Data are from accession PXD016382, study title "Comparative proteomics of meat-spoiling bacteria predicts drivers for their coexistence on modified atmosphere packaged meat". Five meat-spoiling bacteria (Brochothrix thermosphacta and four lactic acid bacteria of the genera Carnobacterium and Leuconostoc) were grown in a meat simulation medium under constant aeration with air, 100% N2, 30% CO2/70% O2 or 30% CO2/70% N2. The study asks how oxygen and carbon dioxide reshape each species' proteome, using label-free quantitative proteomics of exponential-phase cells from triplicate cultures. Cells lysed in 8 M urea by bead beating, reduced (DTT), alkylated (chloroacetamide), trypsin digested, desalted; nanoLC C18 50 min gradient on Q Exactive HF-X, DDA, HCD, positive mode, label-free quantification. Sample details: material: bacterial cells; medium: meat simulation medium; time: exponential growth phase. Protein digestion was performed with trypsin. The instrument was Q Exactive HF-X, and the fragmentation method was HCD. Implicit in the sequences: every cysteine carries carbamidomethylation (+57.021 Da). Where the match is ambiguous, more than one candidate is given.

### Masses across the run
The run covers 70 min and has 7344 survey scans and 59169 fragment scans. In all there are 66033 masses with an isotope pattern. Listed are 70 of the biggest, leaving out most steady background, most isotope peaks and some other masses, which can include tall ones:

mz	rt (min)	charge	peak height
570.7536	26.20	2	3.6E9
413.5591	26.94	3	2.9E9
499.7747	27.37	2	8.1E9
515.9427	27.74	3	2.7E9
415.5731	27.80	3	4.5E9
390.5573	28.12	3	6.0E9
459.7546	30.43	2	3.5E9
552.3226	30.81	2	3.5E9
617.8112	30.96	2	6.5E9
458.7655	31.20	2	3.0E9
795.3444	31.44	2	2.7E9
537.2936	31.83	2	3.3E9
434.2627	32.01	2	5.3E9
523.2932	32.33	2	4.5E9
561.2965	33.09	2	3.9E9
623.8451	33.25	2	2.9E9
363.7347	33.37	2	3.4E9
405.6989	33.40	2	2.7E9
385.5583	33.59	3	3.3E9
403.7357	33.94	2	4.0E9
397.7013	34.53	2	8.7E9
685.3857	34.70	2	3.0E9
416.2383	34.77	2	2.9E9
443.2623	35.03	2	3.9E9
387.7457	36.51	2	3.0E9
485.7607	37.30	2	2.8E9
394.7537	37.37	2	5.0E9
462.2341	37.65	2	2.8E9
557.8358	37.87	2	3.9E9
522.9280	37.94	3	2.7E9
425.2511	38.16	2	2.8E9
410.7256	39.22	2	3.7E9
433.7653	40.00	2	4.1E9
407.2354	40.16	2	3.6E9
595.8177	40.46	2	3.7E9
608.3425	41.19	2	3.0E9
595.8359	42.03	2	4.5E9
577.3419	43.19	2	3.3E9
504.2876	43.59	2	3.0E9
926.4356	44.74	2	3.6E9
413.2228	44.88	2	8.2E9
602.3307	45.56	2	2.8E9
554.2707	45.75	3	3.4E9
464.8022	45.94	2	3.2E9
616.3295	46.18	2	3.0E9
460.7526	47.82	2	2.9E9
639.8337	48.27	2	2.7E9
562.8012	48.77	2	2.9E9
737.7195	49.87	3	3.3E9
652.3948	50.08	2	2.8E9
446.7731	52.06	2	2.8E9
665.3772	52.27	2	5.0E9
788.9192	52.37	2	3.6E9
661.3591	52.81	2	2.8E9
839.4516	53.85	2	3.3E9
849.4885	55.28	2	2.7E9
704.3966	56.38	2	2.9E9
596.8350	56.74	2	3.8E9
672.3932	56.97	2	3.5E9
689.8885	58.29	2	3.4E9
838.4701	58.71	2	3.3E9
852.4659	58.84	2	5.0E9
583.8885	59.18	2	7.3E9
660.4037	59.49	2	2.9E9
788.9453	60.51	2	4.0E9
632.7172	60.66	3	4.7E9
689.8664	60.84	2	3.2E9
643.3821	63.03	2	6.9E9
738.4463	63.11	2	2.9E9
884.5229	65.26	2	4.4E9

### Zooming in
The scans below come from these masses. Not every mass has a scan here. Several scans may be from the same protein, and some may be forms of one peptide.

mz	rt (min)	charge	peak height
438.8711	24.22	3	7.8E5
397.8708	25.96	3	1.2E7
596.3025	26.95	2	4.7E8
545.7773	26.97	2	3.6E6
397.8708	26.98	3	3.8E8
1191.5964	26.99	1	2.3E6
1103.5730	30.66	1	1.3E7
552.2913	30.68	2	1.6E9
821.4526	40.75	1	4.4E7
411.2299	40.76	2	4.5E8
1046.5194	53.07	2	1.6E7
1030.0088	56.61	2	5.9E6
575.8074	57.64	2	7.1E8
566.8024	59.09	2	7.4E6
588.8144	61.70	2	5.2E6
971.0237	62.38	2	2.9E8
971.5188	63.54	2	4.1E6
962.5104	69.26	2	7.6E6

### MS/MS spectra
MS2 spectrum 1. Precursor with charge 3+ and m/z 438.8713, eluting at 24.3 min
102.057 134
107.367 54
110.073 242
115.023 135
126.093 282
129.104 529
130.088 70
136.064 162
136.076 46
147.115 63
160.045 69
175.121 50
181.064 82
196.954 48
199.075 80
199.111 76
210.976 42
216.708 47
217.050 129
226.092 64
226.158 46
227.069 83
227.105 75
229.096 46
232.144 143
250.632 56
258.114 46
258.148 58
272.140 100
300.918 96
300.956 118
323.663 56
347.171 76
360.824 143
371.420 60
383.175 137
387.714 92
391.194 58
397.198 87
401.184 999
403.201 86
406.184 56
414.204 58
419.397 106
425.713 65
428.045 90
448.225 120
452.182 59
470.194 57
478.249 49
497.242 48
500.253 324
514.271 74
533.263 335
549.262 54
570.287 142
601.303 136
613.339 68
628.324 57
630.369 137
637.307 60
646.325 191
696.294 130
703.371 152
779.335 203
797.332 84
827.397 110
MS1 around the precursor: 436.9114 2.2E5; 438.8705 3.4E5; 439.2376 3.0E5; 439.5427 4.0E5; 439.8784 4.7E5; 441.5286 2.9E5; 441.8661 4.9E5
Matched peaks: 175.121 y1 +R, 272.140 y2 +N[-17.0265], 401.184 y3 +E, 500.253 y4 +V, 250.632 y4²⁺, 601.303 y5 +T, 827.397 y7 +PE, 414.204 y7²⁺, 478.249 y8²⁺ +K, 383.175 y3-H2O, 227.069 b2-H2O, 470.194 b4-H2O, 696.294 b6-H2O, 102.057 a1
Best candidate: EDDKPETVEN[-17.0265]R
Probability correct: 0.75
Other contenders: other (prob. 0.25)
From: Adenylate kinase (adk, A0A1D2KD15), if the peptide is right

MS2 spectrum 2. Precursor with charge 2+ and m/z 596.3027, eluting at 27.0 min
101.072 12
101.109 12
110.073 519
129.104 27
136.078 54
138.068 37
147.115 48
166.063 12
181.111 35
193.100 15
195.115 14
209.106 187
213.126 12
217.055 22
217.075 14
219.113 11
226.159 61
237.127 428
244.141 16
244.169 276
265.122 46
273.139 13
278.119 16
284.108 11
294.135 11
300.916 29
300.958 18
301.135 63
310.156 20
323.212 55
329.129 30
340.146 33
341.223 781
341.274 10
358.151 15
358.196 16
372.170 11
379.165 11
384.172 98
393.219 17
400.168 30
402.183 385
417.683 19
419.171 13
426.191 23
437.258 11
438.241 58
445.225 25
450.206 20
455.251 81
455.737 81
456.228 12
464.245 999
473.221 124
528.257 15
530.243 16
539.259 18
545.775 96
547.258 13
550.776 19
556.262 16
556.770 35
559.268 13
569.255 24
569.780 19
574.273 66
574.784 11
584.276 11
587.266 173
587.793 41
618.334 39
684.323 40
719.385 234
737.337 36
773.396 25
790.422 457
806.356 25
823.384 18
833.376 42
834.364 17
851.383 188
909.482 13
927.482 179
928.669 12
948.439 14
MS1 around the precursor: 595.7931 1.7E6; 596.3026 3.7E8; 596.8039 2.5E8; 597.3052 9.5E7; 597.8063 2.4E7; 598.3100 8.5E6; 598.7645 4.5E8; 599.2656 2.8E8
Matched peaks: 147.115 y1 +K, 244.169 y2 +P, 341.223 y3 +P, 618.334 y5 +YN, 719.385 y6 +T, 790.422 y7 +A, 927.482 y8 +H, 464.245 y8²⁺, 545.775 y9²⁺ +Y, 265.122 b2 +TY, 402.183 b3 +H, 473.221 b4 +A, 574.273 b5 +T, 737.337 b6 +Y, 851.383 b7 +N, 426.191 b7²⁺, 948.439 b8 +P, 129.104 y1-H2O, 226.159 y2-H2O, 323.212 y3-H2O, 437.258 y4-H2O, 438.241 y4-NH3, 773.396 y7-NH3, 384.172 b3-H2O, 556.262 b5-H2O, 833.376 b7-H2O, 417.683 b7-NH3²⁺, 237.127 a2, 445.225 a4, 823.384 a7, 587.793 p-NH3²⁺, 181.111 int HA-CO, 195.115 int PP, 209.106 int HA, 273.139 int YH-CO, 278.119 int YN, 301.135 int YH, 310.156 int HAT, 372.170 int YHA, 379.165 int TYN, 450.206 int ATYN, 101.109 K immonium, 110.073 H immonium, 136.078 Y immonium
Best candidate: TYHATYNPPK
Probability correct: 0.99
From: Adenylate kinase (adk, A0A1D2KD15)

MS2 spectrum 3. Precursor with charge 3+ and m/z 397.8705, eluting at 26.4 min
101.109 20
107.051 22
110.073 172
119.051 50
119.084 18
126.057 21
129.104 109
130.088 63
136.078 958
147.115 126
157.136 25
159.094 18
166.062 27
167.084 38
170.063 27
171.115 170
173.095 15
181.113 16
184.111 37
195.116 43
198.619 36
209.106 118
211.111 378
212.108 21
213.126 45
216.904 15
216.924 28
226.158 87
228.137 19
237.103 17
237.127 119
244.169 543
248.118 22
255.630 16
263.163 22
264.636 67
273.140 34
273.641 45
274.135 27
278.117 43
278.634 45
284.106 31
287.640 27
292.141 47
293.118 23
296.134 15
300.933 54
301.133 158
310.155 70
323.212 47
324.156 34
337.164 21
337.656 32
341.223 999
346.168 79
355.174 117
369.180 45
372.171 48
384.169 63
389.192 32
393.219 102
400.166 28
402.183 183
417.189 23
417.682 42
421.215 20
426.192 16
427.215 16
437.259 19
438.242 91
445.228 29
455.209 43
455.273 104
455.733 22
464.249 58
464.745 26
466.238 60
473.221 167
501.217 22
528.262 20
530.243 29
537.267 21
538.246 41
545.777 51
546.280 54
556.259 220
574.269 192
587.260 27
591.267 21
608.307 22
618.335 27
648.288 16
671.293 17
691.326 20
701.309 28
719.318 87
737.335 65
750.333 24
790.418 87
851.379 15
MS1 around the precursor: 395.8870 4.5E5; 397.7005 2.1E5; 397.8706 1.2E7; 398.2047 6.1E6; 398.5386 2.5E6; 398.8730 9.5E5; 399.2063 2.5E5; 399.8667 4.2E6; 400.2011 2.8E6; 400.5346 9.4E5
The same neutral mass as scan 2, at another charge. Recurring here: scan 2's b7²⁺, y1, y2, y3, y5, y7, y8²⁺ and y9²⁺.
Matched peaks: 147.115 y1 +K, 244.169 y2 +P, 341.223 y3 +P, 171.115 y3²⁺, 455.273 y4 +N, 228.137 y4²⁺, 618.335 y5 +Y, 790.418 y7 +AT, 464.249 y8²⁺ +H, 545.777 y9²⁺ +Y, 402.183 b3 +TYH, 473.221 b4 +A, 574.269 b5 +T, 287.640 b5²⁺, 737.335 b6 +Y, 851.379 b7 +N, 426.192 b7²⁺, 129.104 y1-H2O, 130.088 y1-NH3, 226.158 y2-H2O, 323.212 y3-H2O, 437.259 y4-H2O, 438.242 y4-NH3, 455.733 y8-NH3²⁺, 537.267 y9-NH3²⁺, 384.169 b3-H2O, 455.209 b4-H2O, 556.259 b5-H2O, 278.634 b5-H2O²⁺, 719.318 b6-H2O, 417.189 b7-H2O²⁺, 417.682 b7-NH3²⁺, 237.127 a2, 445.228 a4, 173.095 int AT, 181.113 int HA-CO, 195.116 int PP, 209.106 int HA, 273.140 int YH-CO, 278.117 int YN, 301.133 int YH, 310.155 int HAT, 372.171 int YHA, 101.109 K immonium, 110.073 H immonium, 136.078 Y immonium, 546.280 y9²⁺ M+1
Best candidate: TYHATYNPPK
Probability correct: 0.99
From: Adenylate kinase (adk, A0A1D2KD15)

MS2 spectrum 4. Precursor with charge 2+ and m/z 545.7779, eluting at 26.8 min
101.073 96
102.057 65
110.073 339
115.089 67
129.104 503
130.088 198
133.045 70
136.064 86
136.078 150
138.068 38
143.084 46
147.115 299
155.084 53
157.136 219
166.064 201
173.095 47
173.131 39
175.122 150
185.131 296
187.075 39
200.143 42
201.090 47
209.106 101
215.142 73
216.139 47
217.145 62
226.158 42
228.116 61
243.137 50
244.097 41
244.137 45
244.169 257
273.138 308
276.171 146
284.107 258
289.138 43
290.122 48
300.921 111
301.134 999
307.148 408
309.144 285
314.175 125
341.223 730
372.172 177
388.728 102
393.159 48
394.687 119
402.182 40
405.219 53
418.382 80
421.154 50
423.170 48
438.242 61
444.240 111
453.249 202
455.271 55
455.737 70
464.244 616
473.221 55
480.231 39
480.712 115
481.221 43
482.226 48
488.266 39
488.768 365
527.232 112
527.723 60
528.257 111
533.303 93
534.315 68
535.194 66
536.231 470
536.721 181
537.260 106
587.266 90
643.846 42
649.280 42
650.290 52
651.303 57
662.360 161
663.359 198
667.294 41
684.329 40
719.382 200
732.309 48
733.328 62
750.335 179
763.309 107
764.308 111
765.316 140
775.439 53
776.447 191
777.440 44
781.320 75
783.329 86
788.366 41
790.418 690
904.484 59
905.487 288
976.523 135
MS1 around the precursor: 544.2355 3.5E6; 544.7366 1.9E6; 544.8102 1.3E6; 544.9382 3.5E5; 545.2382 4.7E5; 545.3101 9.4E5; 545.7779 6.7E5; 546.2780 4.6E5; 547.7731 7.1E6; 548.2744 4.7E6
Compared with scan 3, the neutral mass is about 101.05 Da lighter. Recurring here: scan 3's y1, y2, y3, y4, y7 and y8²⁺. Shifted by that mass: scan 3's b3 to 301.134 (b2 here), b4 to 372.172 (b3 here), b5 to 473.221 (b4 here), b7 to 750.335 (b6 here).
Matched peaks: 147.115 y1 +K, 244.169 y2 +P, 341.223 y3 +P, 455.271 y4 +N, 719.382 y6 +TY, 790.418 y7 +A, 464.244 y8²⁺ +H, 301.134 b2 +YH, 372.172 b3 +A, 473.221 b4 +T, 750.335 b6 +YN, 129.104 y1-H2O, 130.088 y1-NH3, 226.158 y2-H2O, 438.242 y4-NH3, 273.138 a2, 537.260 p-NH3²⁺, 110.073 H immonium, 136.078 Y immonium
Best candidate: YHATYNPPK
Probability correct: 0.99
From: Adenylate kinase (adk, A0A1D2KD15)

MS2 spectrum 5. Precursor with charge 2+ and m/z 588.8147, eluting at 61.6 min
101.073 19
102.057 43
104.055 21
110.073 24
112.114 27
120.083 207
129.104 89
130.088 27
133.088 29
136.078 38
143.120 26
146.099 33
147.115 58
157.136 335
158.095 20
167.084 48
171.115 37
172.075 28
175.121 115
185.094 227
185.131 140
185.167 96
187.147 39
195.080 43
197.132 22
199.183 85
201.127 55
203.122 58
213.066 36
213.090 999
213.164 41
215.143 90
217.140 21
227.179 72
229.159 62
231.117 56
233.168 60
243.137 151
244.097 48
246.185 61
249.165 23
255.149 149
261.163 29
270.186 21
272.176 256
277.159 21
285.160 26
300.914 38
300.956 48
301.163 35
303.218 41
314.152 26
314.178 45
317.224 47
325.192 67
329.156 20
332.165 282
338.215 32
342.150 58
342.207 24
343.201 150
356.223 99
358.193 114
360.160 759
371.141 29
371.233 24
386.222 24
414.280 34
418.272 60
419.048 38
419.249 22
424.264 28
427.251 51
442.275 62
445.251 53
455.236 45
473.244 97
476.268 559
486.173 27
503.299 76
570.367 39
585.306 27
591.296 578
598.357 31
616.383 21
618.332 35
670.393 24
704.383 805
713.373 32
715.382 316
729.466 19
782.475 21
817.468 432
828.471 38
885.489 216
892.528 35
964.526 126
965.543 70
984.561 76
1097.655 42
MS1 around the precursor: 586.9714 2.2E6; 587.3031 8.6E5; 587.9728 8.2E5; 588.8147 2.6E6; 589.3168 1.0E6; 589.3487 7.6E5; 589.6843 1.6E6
Matched peaks: 175.121 y1 +R, 272.176 y2 +P, 419.249 y3 +F, 476.268 y4 +G, 591.296 y5 +D, 704.383 y6 +L, 817.468 y7 +L, 213.090 b2 +[+26.0157]-EG, 360.160 b3 +F, 473.244 b4 +L, 158.095 y1-NH3, 255.149 y2-NH3, 195.080 b2-H2O, 342.150 b3-H2O, 455.236 b4-H2O, 185.094 a2, 332.165 a3, 445.251 a4, 199.183 int LL-CO, 227.179 int LL, 233.168 int FL-CO, 261.163 int FL, 342.207 int LLD, 102.057 E immonium, 120.083 F immonium
Best candidate: [+26.0157]-EGFLLDGFPR
Probability correct: 0.85
Other contenders: other (prob. 0.15)
From: Adenylate kinase (adk, A0A1D2KD15)

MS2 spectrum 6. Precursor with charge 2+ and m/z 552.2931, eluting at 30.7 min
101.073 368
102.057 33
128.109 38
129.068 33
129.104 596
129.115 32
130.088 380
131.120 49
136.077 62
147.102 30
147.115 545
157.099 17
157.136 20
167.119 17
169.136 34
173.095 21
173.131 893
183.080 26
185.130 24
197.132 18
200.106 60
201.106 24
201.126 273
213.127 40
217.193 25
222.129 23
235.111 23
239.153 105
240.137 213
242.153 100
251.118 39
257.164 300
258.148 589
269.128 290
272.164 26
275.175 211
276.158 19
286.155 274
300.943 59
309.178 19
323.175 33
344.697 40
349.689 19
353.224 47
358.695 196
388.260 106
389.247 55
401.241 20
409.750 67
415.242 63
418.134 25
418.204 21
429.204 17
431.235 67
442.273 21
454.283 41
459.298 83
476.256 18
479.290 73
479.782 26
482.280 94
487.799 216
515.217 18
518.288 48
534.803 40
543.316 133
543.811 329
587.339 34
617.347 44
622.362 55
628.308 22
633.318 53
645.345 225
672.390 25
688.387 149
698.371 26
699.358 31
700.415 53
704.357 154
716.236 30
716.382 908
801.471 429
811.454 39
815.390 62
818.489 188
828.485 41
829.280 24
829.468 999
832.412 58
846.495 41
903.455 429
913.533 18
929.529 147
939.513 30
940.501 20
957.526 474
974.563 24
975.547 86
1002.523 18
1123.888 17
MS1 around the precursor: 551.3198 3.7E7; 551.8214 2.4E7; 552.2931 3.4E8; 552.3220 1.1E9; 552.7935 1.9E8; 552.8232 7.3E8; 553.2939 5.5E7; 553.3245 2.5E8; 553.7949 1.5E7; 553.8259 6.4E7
Matched peaks: 147.115 y1 +K, 276.158 y2 +E, 389.247 y3 +L, 518.288 y4 +E, 633.318 y5 +D, 704.357 y6 +A, 832.412 y7 +Q, 903.455 y8 +A, 1002.523 y9 +V, 201.126 b2 +TV, 272.164 b3 +A, 129.104 y1-H2O, 130.088 y1-NH3, 258.148 y2-H2O, 815.390 y7-NH3, 173.131 a2, 429.204 int ADEL, 101.073 Q immonium, 102.057 E immonium
Best candidate: TVAQADELEK
Probability correct: 0.99
From: Adenylate kinase (adk, A0A1D2KD15)
Probable second peptide in the scan: ERPVYALQK (2+, m/z 552.32): 275.175 y2, 286.155 b2, 388.260 y3, 459.298 y4, 482.280 b4, 622.362 y5, 645.345 b5, 716.382 b6, 818.489 y7, 829.468 b7, 957.526 b8

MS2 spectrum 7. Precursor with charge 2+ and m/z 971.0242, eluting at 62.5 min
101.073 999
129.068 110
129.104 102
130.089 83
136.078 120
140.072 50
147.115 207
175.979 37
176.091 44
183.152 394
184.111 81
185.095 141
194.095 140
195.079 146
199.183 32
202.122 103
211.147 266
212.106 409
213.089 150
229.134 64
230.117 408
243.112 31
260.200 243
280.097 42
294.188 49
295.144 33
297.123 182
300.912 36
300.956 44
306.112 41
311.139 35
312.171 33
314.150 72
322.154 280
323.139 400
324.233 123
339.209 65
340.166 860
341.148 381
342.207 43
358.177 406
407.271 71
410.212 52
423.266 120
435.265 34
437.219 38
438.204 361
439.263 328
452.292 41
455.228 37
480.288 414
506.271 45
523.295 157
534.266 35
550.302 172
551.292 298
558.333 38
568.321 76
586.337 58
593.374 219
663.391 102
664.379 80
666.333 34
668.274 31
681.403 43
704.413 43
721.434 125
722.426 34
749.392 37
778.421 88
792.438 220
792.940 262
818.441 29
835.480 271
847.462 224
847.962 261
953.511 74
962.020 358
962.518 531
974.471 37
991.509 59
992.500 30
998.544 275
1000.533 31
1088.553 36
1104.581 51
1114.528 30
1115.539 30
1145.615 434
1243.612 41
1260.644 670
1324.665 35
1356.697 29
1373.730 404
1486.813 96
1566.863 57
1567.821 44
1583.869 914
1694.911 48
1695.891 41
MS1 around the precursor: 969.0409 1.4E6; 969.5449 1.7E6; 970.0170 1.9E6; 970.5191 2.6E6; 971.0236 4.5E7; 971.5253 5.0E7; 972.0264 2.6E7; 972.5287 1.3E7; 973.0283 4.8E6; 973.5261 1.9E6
Matched peaks: 147.115 y1 +K, 260.200 y2 +L, 423.266 y3 +Y, 480.288 y4 +G, 593.374 y5 +L, 721.434 y6 +Q, 835.480 y7 +N, 998.544 y8 +Y, 1145.615 y9 +F, 1260.644 y10 +D, 1373.730 y11 +L, 1486.813 y12 +L, 1583.869 y13 +P, 792.438 y13²⁺, 230.117 b2 +QT, 358.177 b3 +Q, 455.228 b4 +P, 568.321 b5 +L, 681.403 b6 +L, 129.104 y1-H2O, 130.089 y1-NH3, 704.413 y6-NH3, 1243.612 y10-NH3, 1356.697 y11-NH3, 1694.911 y14-NH3, 847.462 y14-H2O²⁺, 847.962 y14-NH3²⁺, 212.106 b2-H2O, 213.089 b2-NH3, 340.166 b3-H2O, 341.148 b3-NH3, 437.219 b4-H2O, 438.204 b4-NH3, 550.302 b5-H2O, 551.292 b5-NH3, 663.391 b6-H2O, 664.379 b6-NH3, 778.421 b7-H2O, 1088.553 b9-H2O, 101.073 a1, 202.122 a2, 962.020 p-H2O²⁺, 962.518 p-NH3²⁺, 183.152 int PL-CO, 211.147 int PL, 243.112 int NQ, 324.233 int PLL, 339.209 int QPL, 342.207 int LLD, 439.263 int PLLD, 452.292 int QPLL, 749.392 int PLLDFY, 136.078 Y immonium, 792.940 y13²⁺ M+1
Best candidate: QTQPLLDFYNQLGYLK
Probability correct: 0.99
From: Adenylate kinase (adk, A0A1D2KD15)

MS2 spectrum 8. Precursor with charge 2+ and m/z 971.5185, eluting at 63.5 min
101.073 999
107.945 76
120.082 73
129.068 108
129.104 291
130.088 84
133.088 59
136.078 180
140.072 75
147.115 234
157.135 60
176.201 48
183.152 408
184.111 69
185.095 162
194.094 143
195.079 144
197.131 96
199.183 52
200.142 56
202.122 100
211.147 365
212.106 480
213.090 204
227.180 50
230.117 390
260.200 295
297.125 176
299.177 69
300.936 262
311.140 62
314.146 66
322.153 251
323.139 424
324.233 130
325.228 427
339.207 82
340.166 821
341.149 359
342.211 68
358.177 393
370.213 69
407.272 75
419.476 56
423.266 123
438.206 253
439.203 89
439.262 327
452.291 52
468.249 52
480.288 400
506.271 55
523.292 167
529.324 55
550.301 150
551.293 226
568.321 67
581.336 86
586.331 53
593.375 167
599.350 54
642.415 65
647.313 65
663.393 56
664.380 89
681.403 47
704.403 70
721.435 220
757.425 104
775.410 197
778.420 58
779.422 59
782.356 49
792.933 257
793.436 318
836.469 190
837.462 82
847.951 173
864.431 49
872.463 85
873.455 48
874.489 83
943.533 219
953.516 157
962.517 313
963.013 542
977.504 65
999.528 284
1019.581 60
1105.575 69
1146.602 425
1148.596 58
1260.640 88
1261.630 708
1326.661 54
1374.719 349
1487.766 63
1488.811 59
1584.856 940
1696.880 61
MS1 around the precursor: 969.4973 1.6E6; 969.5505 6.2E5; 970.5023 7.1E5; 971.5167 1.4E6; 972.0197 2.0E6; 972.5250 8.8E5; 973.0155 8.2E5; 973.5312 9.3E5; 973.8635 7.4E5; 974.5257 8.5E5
Against scan 7, the neutral mass is about 0.99 Da heavier. Shared peaks include that scan's b5, b6, y1, y2, y3, y4, y5 and y6. Shifted by that mass: that scan's y7 to 836.469, y8 to 999.528, y9 to 1146.602, y10 to 1261.630, y11 to 1374.719.
Matched peaks: 147.115 y1 +K, 260.200 y2 +L, 423.266 y3 +Y, 480.288 y4 +G, 593.375 y5 +L, 721.435 y6 +Q, 836.469 y7 +N[+0.9840], 999.528 y8 +Y, 1146.602 y9 +F, 1261.630 y10 +D, 1374.719 y11 +L, 1584.856 y13 +PL, 792.933 y13²⁺, 230.117 b2 +QT, 358.177 b3 +Q, 568.321 b5 +PL, 681.403 b6 +L, 129.104 y1-H2O, 130.088 y1-NH3, 704.403 y6-NH3, 847.951 y14-H2O²⁺, 212.106 b2-H2O, 213.090 b2-NH3, 340.166 b3-H2O, 341.149 b3-NH3, 438.206 b4-NH3, 550.301 b5-H2O, 551.293 b5-NH3, 663.393 b6-H2O, 664.380 b6-NH3, 778.420 b7-H2O, 101.073 a1, 202.122 a2, 962.517 p-H2O²⁺, 183.152 int PL-CO, 199.183 int LL-CO, 211.147 int PL, 227.180 int LL, 299.177 int QLG, 324.233 int PLL, 339.207 int QPL, 439.262 int PLLD, 452.291 int QPLL, 586.331 int PLLDF, 120.082 F immonium, 136.078 Y immonium, 779.422 b7-H2O M+1, 793.436 y13²⁺ M+1, 963.013 p-H2O²⁺ M+1
Best candidate: QTQPLLDFYN[+0.9840]QLGYLK
Probability correct: 0.99
From: Adenylate kinase (adk, A0A1D2KD15)

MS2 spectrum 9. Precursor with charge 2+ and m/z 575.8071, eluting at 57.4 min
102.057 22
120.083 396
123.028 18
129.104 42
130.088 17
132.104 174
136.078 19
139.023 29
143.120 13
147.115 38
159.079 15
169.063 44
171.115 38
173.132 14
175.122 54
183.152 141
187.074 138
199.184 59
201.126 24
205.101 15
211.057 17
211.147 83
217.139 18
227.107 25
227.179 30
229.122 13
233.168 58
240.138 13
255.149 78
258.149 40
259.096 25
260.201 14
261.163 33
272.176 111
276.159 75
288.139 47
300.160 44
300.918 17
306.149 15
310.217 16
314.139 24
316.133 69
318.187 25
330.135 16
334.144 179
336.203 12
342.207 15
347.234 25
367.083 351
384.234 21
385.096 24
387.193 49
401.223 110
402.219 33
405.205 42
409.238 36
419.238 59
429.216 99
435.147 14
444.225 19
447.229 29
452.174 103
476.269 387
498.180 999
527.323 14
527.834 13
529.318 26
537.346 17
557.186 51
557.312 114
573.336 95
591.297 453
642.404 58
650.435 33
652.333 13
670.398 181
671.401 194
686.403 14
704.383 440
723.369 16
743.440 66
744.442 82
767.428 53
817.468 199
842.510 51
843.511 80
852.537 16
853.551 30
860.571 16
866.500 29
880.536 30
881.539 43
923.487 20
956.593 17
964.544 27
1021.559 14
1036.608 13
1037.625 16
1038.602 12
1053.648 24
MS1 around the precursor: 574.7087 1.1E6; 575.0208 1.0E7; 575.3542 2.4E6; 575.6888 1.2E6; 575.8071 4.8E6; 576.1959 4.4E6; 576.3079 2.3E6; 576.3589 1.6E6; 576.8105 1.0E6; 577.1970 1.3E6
Compared with scan 5, the neutral mass is about 26.02 Da lighter. Shared peaks include that scan's y1, y2, y4, y5, y6 and y7. Moved by the same mass: that scan's b2 to 187.074, b3 to 334.144, b4 to 447.229.
Matched peaks: 175.122 y1 +R, 272.176 y2 +P, 476.269 y4 +GF, 591.297 y5 +D, 704.383 y6 +L, 817.468 y7 +L, 409.238 y7²⁺, 964.544 y8 +F, 1021.559 y9 +G, 187.074 b2 +EG, 334.144 b3 +F, 447.229 b4 +L, 255.149 y2-NH3, 402.219 y3-NH3, 169.063 b2-H2O, 316.133 b3-H2O, 429.216 b4-H2O, 102.057 a1, 159.079 a2, 306.149 a3, 318.187 int GFL, 342.207 int LLD, 120.083 F immonium
Best candidate: EGFLLDGFPR
Probability correct: 0.99
From: Adenylate kinase (adk, A0A1D2KD15)
Probable second peptide in the scan: RAESLLPIVGLPESIK (3+, m/z 574.68): 147.115 y1, 260.201 y2, 347.234 y3, 444.225 b4, 557.312 b5, 573.336 y5, 670.398 b6, 743.440 y7, 842.510 y8, 880.536 b8

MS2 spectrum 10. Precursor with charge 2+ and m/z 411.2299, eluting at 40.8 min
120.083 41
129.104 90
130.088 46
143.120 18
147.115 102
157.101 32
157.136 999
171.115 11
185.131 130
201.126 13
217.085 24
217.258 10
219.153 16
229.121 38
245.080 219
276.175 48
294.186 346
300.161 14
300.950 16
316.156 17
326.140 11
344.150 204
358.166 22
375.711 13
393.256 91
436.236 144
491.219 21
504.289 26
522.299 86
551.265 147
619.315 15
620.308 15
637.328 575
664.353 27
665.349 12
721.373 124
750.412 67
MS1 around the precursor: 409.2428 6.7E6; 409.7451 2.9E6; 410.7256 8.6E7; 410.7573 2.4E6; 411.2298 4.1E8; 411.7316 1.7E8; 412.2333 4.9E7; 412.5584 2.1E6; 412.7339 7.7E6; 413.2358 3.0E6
Matched peaks: 147.115 y1 +K, 294.186 y2 +F, 393.256 y3 +V, 522.299 y4 +E, 637.328 y5 +D, 750.412 y6 +I, 375.711 y6²⁺, 185.131 b2 +AI, 300.161 b3 +D, 129.104 y1-H2O, 130.088 y1-NH3, 276.175 y2-H2O, 504.289 y4-H2O, 619.315 y5-H2O, 620.308 y5-NH3, 157.136 a2, 201.126 int ID-CO, 217.085 int DE-CO, 229.121 int ID, 245.080 int DE, 326.140 int DEV-H2O, 344.150 int DEV, 358.166 int IDE, 491.219 int DEVF, 120.083 F immonium
Best candidate: AIDEVFK
Probability correct: 0.99
From: Adenylate kinase (adk, A0A1D2KD15)

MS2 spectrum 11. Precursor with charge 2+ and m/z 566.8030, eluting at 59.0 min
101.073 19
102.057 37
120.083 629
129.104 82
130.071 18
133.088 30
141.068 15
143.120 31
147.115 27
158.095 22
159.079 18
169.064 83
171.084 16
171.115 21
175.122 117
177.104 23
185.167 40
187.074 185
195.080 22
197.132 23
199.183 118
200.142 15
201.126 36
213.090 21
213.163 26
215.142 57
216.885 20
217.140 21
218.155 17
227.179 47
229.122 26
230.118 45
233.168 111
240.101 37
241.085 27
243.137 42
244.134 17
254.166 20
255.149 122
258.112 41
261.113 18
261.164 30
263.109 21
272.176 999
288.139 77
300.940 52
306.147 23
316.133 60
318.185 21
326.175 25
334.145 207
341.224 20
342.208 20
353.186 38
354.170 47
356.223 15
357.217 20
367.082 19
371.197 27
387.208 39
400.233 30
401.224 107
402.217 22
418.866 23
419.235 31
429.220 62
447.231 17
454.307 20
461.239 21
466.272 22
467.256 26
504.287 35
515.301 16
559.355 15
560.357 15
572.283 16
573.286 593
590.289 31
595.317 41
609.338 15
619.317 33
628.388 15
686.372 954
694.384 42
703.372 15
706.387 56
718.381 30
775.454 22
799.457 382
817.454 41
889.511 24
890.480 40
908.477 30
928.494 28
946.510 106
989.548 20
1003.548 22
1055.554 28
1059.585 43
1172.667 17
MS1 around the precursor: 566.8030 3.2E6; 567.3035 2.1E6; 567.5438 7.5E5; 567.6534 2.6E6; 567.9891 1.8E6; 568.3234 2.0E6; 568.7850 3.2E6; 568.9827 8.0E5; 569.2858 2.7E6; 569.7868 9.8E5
Compared with scan 9, this peptide measures about 18.01 Da lighter. The peaks in common include that scan's b2, b3, b4, y1 and y2. Shifted by that mass, divided by the ion's charge: that scan's y5 to 573.286, y6 to 686.372, y7 to 799.457, y7²⁺ to 400.233, y9 to 1003.548.
Matched peaks: 175.122 y1 +R, 272.176 y2 +P, 573.286 y5 +D[-18.0106]GF, 686.372 y6 +L, 799.457 y7 +L, 400.233 y7²⁺, 1003.548 y9 +GF, 187.074 b2 +EG, 334.145 b3 +F, 447.231 b4 +L, 158.095 y1-NH3, 254.166 y2-H2O, 255.149 y2-NH3, 402.217 y3-NH3, 169.064 b2-H2O, 316.133 b3-H2O, 429.220 b4-H2O, 102.057 a1, 159.079 a2, 306.147 a3, 419.235 a4, 199.183 int LL-CO, 227.179 int LL, 233.168 int FL-CO, 261.164 int FL, 318.185 int GFL, 120.083 F immonium
Best candidate: EGFLLD[-18.0106]GFPR
Probability correct: 0.85
Other contenders: other (prob. 0.15)
From: Adenylate kinase (adk, A0A1D2KD15)

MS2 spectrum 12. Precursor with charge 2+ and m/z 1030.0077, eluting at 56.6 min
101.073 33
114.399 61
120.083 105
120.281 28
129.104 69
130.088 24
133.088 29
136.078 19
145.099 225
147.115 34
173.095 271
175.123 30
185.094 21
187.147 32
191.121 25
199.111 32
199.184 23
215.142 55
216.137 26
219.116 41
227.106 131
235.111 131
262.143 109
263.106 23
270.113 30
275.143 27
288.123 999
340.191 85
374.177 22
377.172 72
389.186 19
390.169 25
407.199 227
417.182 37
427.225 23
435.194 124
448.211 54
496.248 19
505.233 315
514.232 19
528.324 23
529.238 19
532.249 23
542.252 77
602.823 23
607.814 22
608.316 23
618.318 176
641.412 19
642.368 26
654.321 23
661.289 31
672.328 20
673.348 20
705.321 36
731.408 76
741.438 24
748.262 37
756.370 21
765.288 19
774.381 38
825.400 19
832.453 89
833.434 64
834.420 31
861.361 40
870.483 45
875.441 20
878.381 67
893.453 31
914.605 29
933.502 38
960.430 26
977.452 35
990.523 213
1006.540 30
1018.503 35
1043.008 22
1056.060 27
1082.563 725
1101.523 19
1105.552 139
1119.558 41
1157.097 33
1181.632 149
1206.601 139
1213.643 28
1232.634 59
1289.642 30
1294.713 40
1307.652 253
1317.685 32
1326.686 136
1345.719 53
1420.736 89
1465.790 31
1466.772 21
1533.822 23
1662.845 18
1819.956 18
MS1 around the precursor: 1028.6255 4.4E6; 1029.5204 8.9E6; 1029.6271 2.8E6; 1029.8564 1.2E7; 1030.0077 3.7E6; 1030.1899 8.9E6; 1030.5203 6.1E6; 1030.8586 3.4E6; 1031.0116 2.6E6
Matched peaks: 175.123 y1 +R, 642.368 y6, 741.438 y7 +V, 870.483 y8 +E, 1082.563 y10 +PD, 1181.632 y11 +V, 1294.713 y12 +L, 1465.790 y14 +GN, 219.116 b2 +AF, 765.288 b7, 878.381 b8 +L, 977.452 b9 +V, 748.262 b7-NH3, 861.361 b8-NH3, 960.430 b9-NH3, 191.121 a2, 120.083 F immonium
Best candidate: AFMDEGNLVPDEVTN[-17.0265]GIVR
Probability correct: 0.35
Other contenders: other (prob. 0.65)
From: Adenylate kinase (adk, A0A1D2KD15), if the peptide is right

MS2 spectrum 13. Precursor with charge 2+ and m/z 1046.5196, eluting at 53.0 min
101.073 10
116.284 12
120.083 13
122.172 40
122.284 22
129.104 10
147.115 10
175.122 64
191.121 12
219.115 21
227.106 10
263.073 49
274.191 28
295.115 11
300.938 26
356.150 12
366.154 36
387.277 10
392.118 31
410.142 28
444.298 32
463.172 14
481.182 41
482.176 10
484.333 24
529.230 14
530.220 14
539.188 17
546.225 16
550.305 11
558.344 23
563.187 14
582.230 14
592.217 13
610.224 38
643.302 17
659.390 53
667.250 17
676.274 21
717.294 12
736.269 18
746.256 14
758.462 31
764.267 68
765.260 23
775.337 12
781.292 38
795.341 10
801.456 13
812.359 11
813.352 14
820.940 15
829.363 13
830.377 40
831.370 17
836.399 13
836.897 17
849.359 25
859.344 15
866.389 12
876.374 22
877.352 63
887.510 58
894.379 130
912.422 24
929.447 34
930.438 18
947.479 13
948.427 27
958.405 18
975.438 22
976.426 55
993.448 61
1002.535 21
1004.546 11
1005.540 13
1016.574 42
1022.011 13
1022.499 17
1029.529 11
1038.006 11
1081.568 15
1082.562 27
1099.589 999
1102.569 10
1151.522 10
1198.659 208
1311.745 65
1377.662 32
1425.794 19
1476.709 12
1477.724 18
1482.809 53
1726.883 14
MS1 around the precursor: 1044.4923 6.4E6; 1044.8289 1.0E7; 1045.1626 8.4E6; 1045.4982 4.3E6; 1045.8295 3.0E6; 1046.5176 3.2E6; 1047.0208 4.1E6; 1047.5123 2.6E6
Matched peaks: 175.122 y1 +R, 274.191 y2 +V, 387.277 y3 +I, 444.298 y4 +G, 558.344 y5 +N, 659.390 y6 +T, 758.462 y7 +V, 887.510 y8 +E, 1002.535 y9 +D, 1099.589 y10 +P, 1198.659 y11 +V, 1311.745 y12 +L, 1425.794 y13 +N, 1482.809 y14 +G, 1726.883 y16 +DE, 219.115 b2 +AF, 366.154 b3 +M[+15.9949], 481.182 b4 +D, 610.224 b5 +E, 667.250 b6 +G, 781.292 b7 +N, 894.379 b8 +L, 993.448 b9 +V, 1082.562 y10-NH3, 463.172 b4-H2O, 546.225 b5-CH4SO, 592.217 b5-H2O, 717.294 b7-CH4SO, 764.267 b7-NH3, 830.377 b8-CH4SO, 876.374 b8-H2O, 877.352 b8-NH3, 929.447 b9-CH4SO, 975.438 b9-H2O, 976.426 b9-NH3, 191.121 a2, 582.230 a5, 866.389 a8, 1038.006 p-NH3²⁺, 263.073 int M[+15.9949]D, 295.115 int FM[+15.9949], 392.118 int M[+15.9949]DE, 410.142 int FM[+15.9949]D, 539.188 int FM[+15.9949]DE, 120.083 F immonium
Best candidate: AFM[+15.9949]DEGNLVPDEVTNGIVR
Probability correct: 0.99
From: Adenylate kinase (adk, A0A1D2KD15)

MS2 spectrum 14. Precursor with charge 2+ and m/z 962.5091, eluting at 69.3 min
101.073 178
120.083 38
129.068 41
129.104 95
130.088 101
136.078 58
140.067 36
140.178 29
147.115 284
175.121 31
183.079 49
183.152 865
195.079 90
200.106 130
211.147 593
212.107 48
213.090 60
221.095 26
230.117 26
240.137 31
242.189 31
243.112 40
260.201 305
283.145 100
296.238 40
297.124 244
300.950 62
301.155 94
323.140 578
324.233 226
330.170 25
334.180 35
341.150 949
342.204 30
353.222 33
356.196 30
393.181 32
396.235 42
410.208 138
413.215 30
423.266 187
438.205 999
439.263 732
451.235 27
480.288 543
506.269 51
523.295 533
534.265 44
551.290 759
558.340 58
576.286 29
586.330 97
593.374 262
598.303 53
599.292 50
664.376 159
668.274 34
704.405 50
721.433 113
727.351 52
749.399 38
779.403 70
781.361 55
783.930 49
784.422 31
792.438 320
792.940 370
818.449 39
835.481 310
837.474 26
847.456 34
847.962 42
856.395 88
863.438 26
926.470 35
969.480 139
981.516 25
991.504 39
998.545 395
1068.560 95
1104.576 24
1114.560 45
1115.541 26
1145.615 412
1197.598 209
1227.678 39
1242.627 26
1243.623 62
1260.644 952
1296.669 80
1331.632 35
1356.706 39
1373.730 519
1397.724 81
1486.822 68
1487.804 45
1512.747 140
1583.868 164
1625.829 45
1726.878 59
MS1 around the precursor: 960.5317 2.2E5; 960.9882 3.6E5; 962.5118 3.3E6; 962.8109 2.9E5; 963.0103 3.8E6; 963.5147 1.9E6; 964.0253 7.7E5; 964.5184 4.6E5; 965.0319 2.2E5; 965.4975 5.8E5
Relative to scan 7, the neutral mass is about 17.03 Da lighter. Recurring here: that scan's y7, y8, y9, y10, y11, y12, y13 and y13²⁺. Moved by the same mass: scan 7's b2 to 213.090, b3 to 341.150, b4 to 438.205, b5 to 551.290, b6 to 664.376.
Matched peaks: 147.115 y1 +K, 260.201 y2 +L, 423.266 y3 +Y, 480.288 y4 +G, 593.374 y5 +L, 721.433 y6 +Q, 835.481 y7 +N, 998.545 y8 +Y, 1145.615 y9 +F, 1260.644 y10 +D, 1373.730 y11 +L, 1486.822 y12 +L, 1583.868 y13 +P, 792.438 y13²⁺, 213.090 b2 +[-17.0265]-QT, 341.150 b3 +Q, 438.205 b4 +P, 551.290 b5 +L, 664.376 b6 +L, 779.403 b7 +D, 926.470 b8 +F, 129.104 y1-H2O, 130.088 y1-NH3, 242.189 y2-H2O, 704.405 y6-NH3, 818.449 y7-NH3, 981.516 y8-NH3, 1242.627 y10-H2O, 1243.623 y10-NH3, 1356.706 y11-NH3, 783.930 y13-NH3²⁺, 847.456 y14-H2O²⁺, 847.962 y14-NH3²⁺, 195.079 b2-H2O, 323.140 b3-H2O, 534.265 b5-NH3, 410.208 a4, 523.295 a5, 183.152 int PL-CO, 211.147 int PL, 212.107 int TQ-H2O, 221.095 int GY, 230.117 int TQ, 243.112 int NQ, 324.233 int PLL, 334.180 int LGY, 342.204 int LLD, 356.196 int NQL, 439.263 int PLLD, 586.330 int PLLDF, 749.399 int PLLDFY, 101.073 Q immonium, 120.083 F immonium, 136.078 Y immonium, 792.940 y13²⁺ M+1
Best candidate: [-17.0265]-QTQPLLDFYNQLGYLK
Probability correct: 0.99
From: Adenylate kinase (adk, A0A1D2KD15)

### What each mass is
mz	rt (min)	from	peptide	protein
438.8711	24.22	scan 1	EDDKPETVEN[-17.0265]R (uncertain)	adk, if the peptide is right
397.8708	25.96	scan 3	TYHATYNPPK	adk
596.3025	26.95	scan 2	TYHATYNPPK	adk
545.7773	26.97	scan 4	YHATYNPPK	adk
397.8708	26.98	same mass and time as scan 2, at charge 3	TYHATYNPPK	adk
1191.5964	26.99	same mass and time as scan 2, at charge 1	TYHATYNPPK	adk
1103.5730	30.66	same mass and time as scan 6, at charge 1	TVAQADELEK	adk
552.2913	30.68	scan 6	TVAQADELEK	adk
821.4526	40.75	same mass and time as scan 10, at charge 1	AIDEVFK	adk
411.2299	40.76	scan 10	AIDEVFK	adk
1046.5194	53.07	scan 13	AFM[+15.9949]DEGNLVPDEVTNGIVR	adk
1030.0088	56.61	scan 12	AFMDEGNLVPDEVTN[-17.0265]GIVR (only a guess)	adk, if the peptide is right
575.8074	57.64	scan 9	EGFLLDGFPR	adk
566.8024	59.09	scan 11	EGFLLD[-18.0106]GFPR	adk
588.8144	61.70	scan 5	[+26.0157]-EGFLLDGFPR	adk
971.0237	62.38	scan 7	QTQPLLDFYNQLGYLK	adk
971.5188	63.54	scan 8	QTQPLLDFYN[+0.9840]QLGYLK	adk
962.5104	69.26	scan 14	[-17.0265]-QTQPLLDFYNQLGYLK	adk

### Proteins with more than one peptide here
- Scans 2, 3, 4, 5, 6, 7, 8, 9, 10, 11, 13 and 14: 7 peptides of Adenylate kinase (adk, A0A1D2KD15). These scans cover residues 51-69, 79-98, 136-145, 178-193 and 200-206 of its 214 residues. Scans 1 and 12 may belong here too.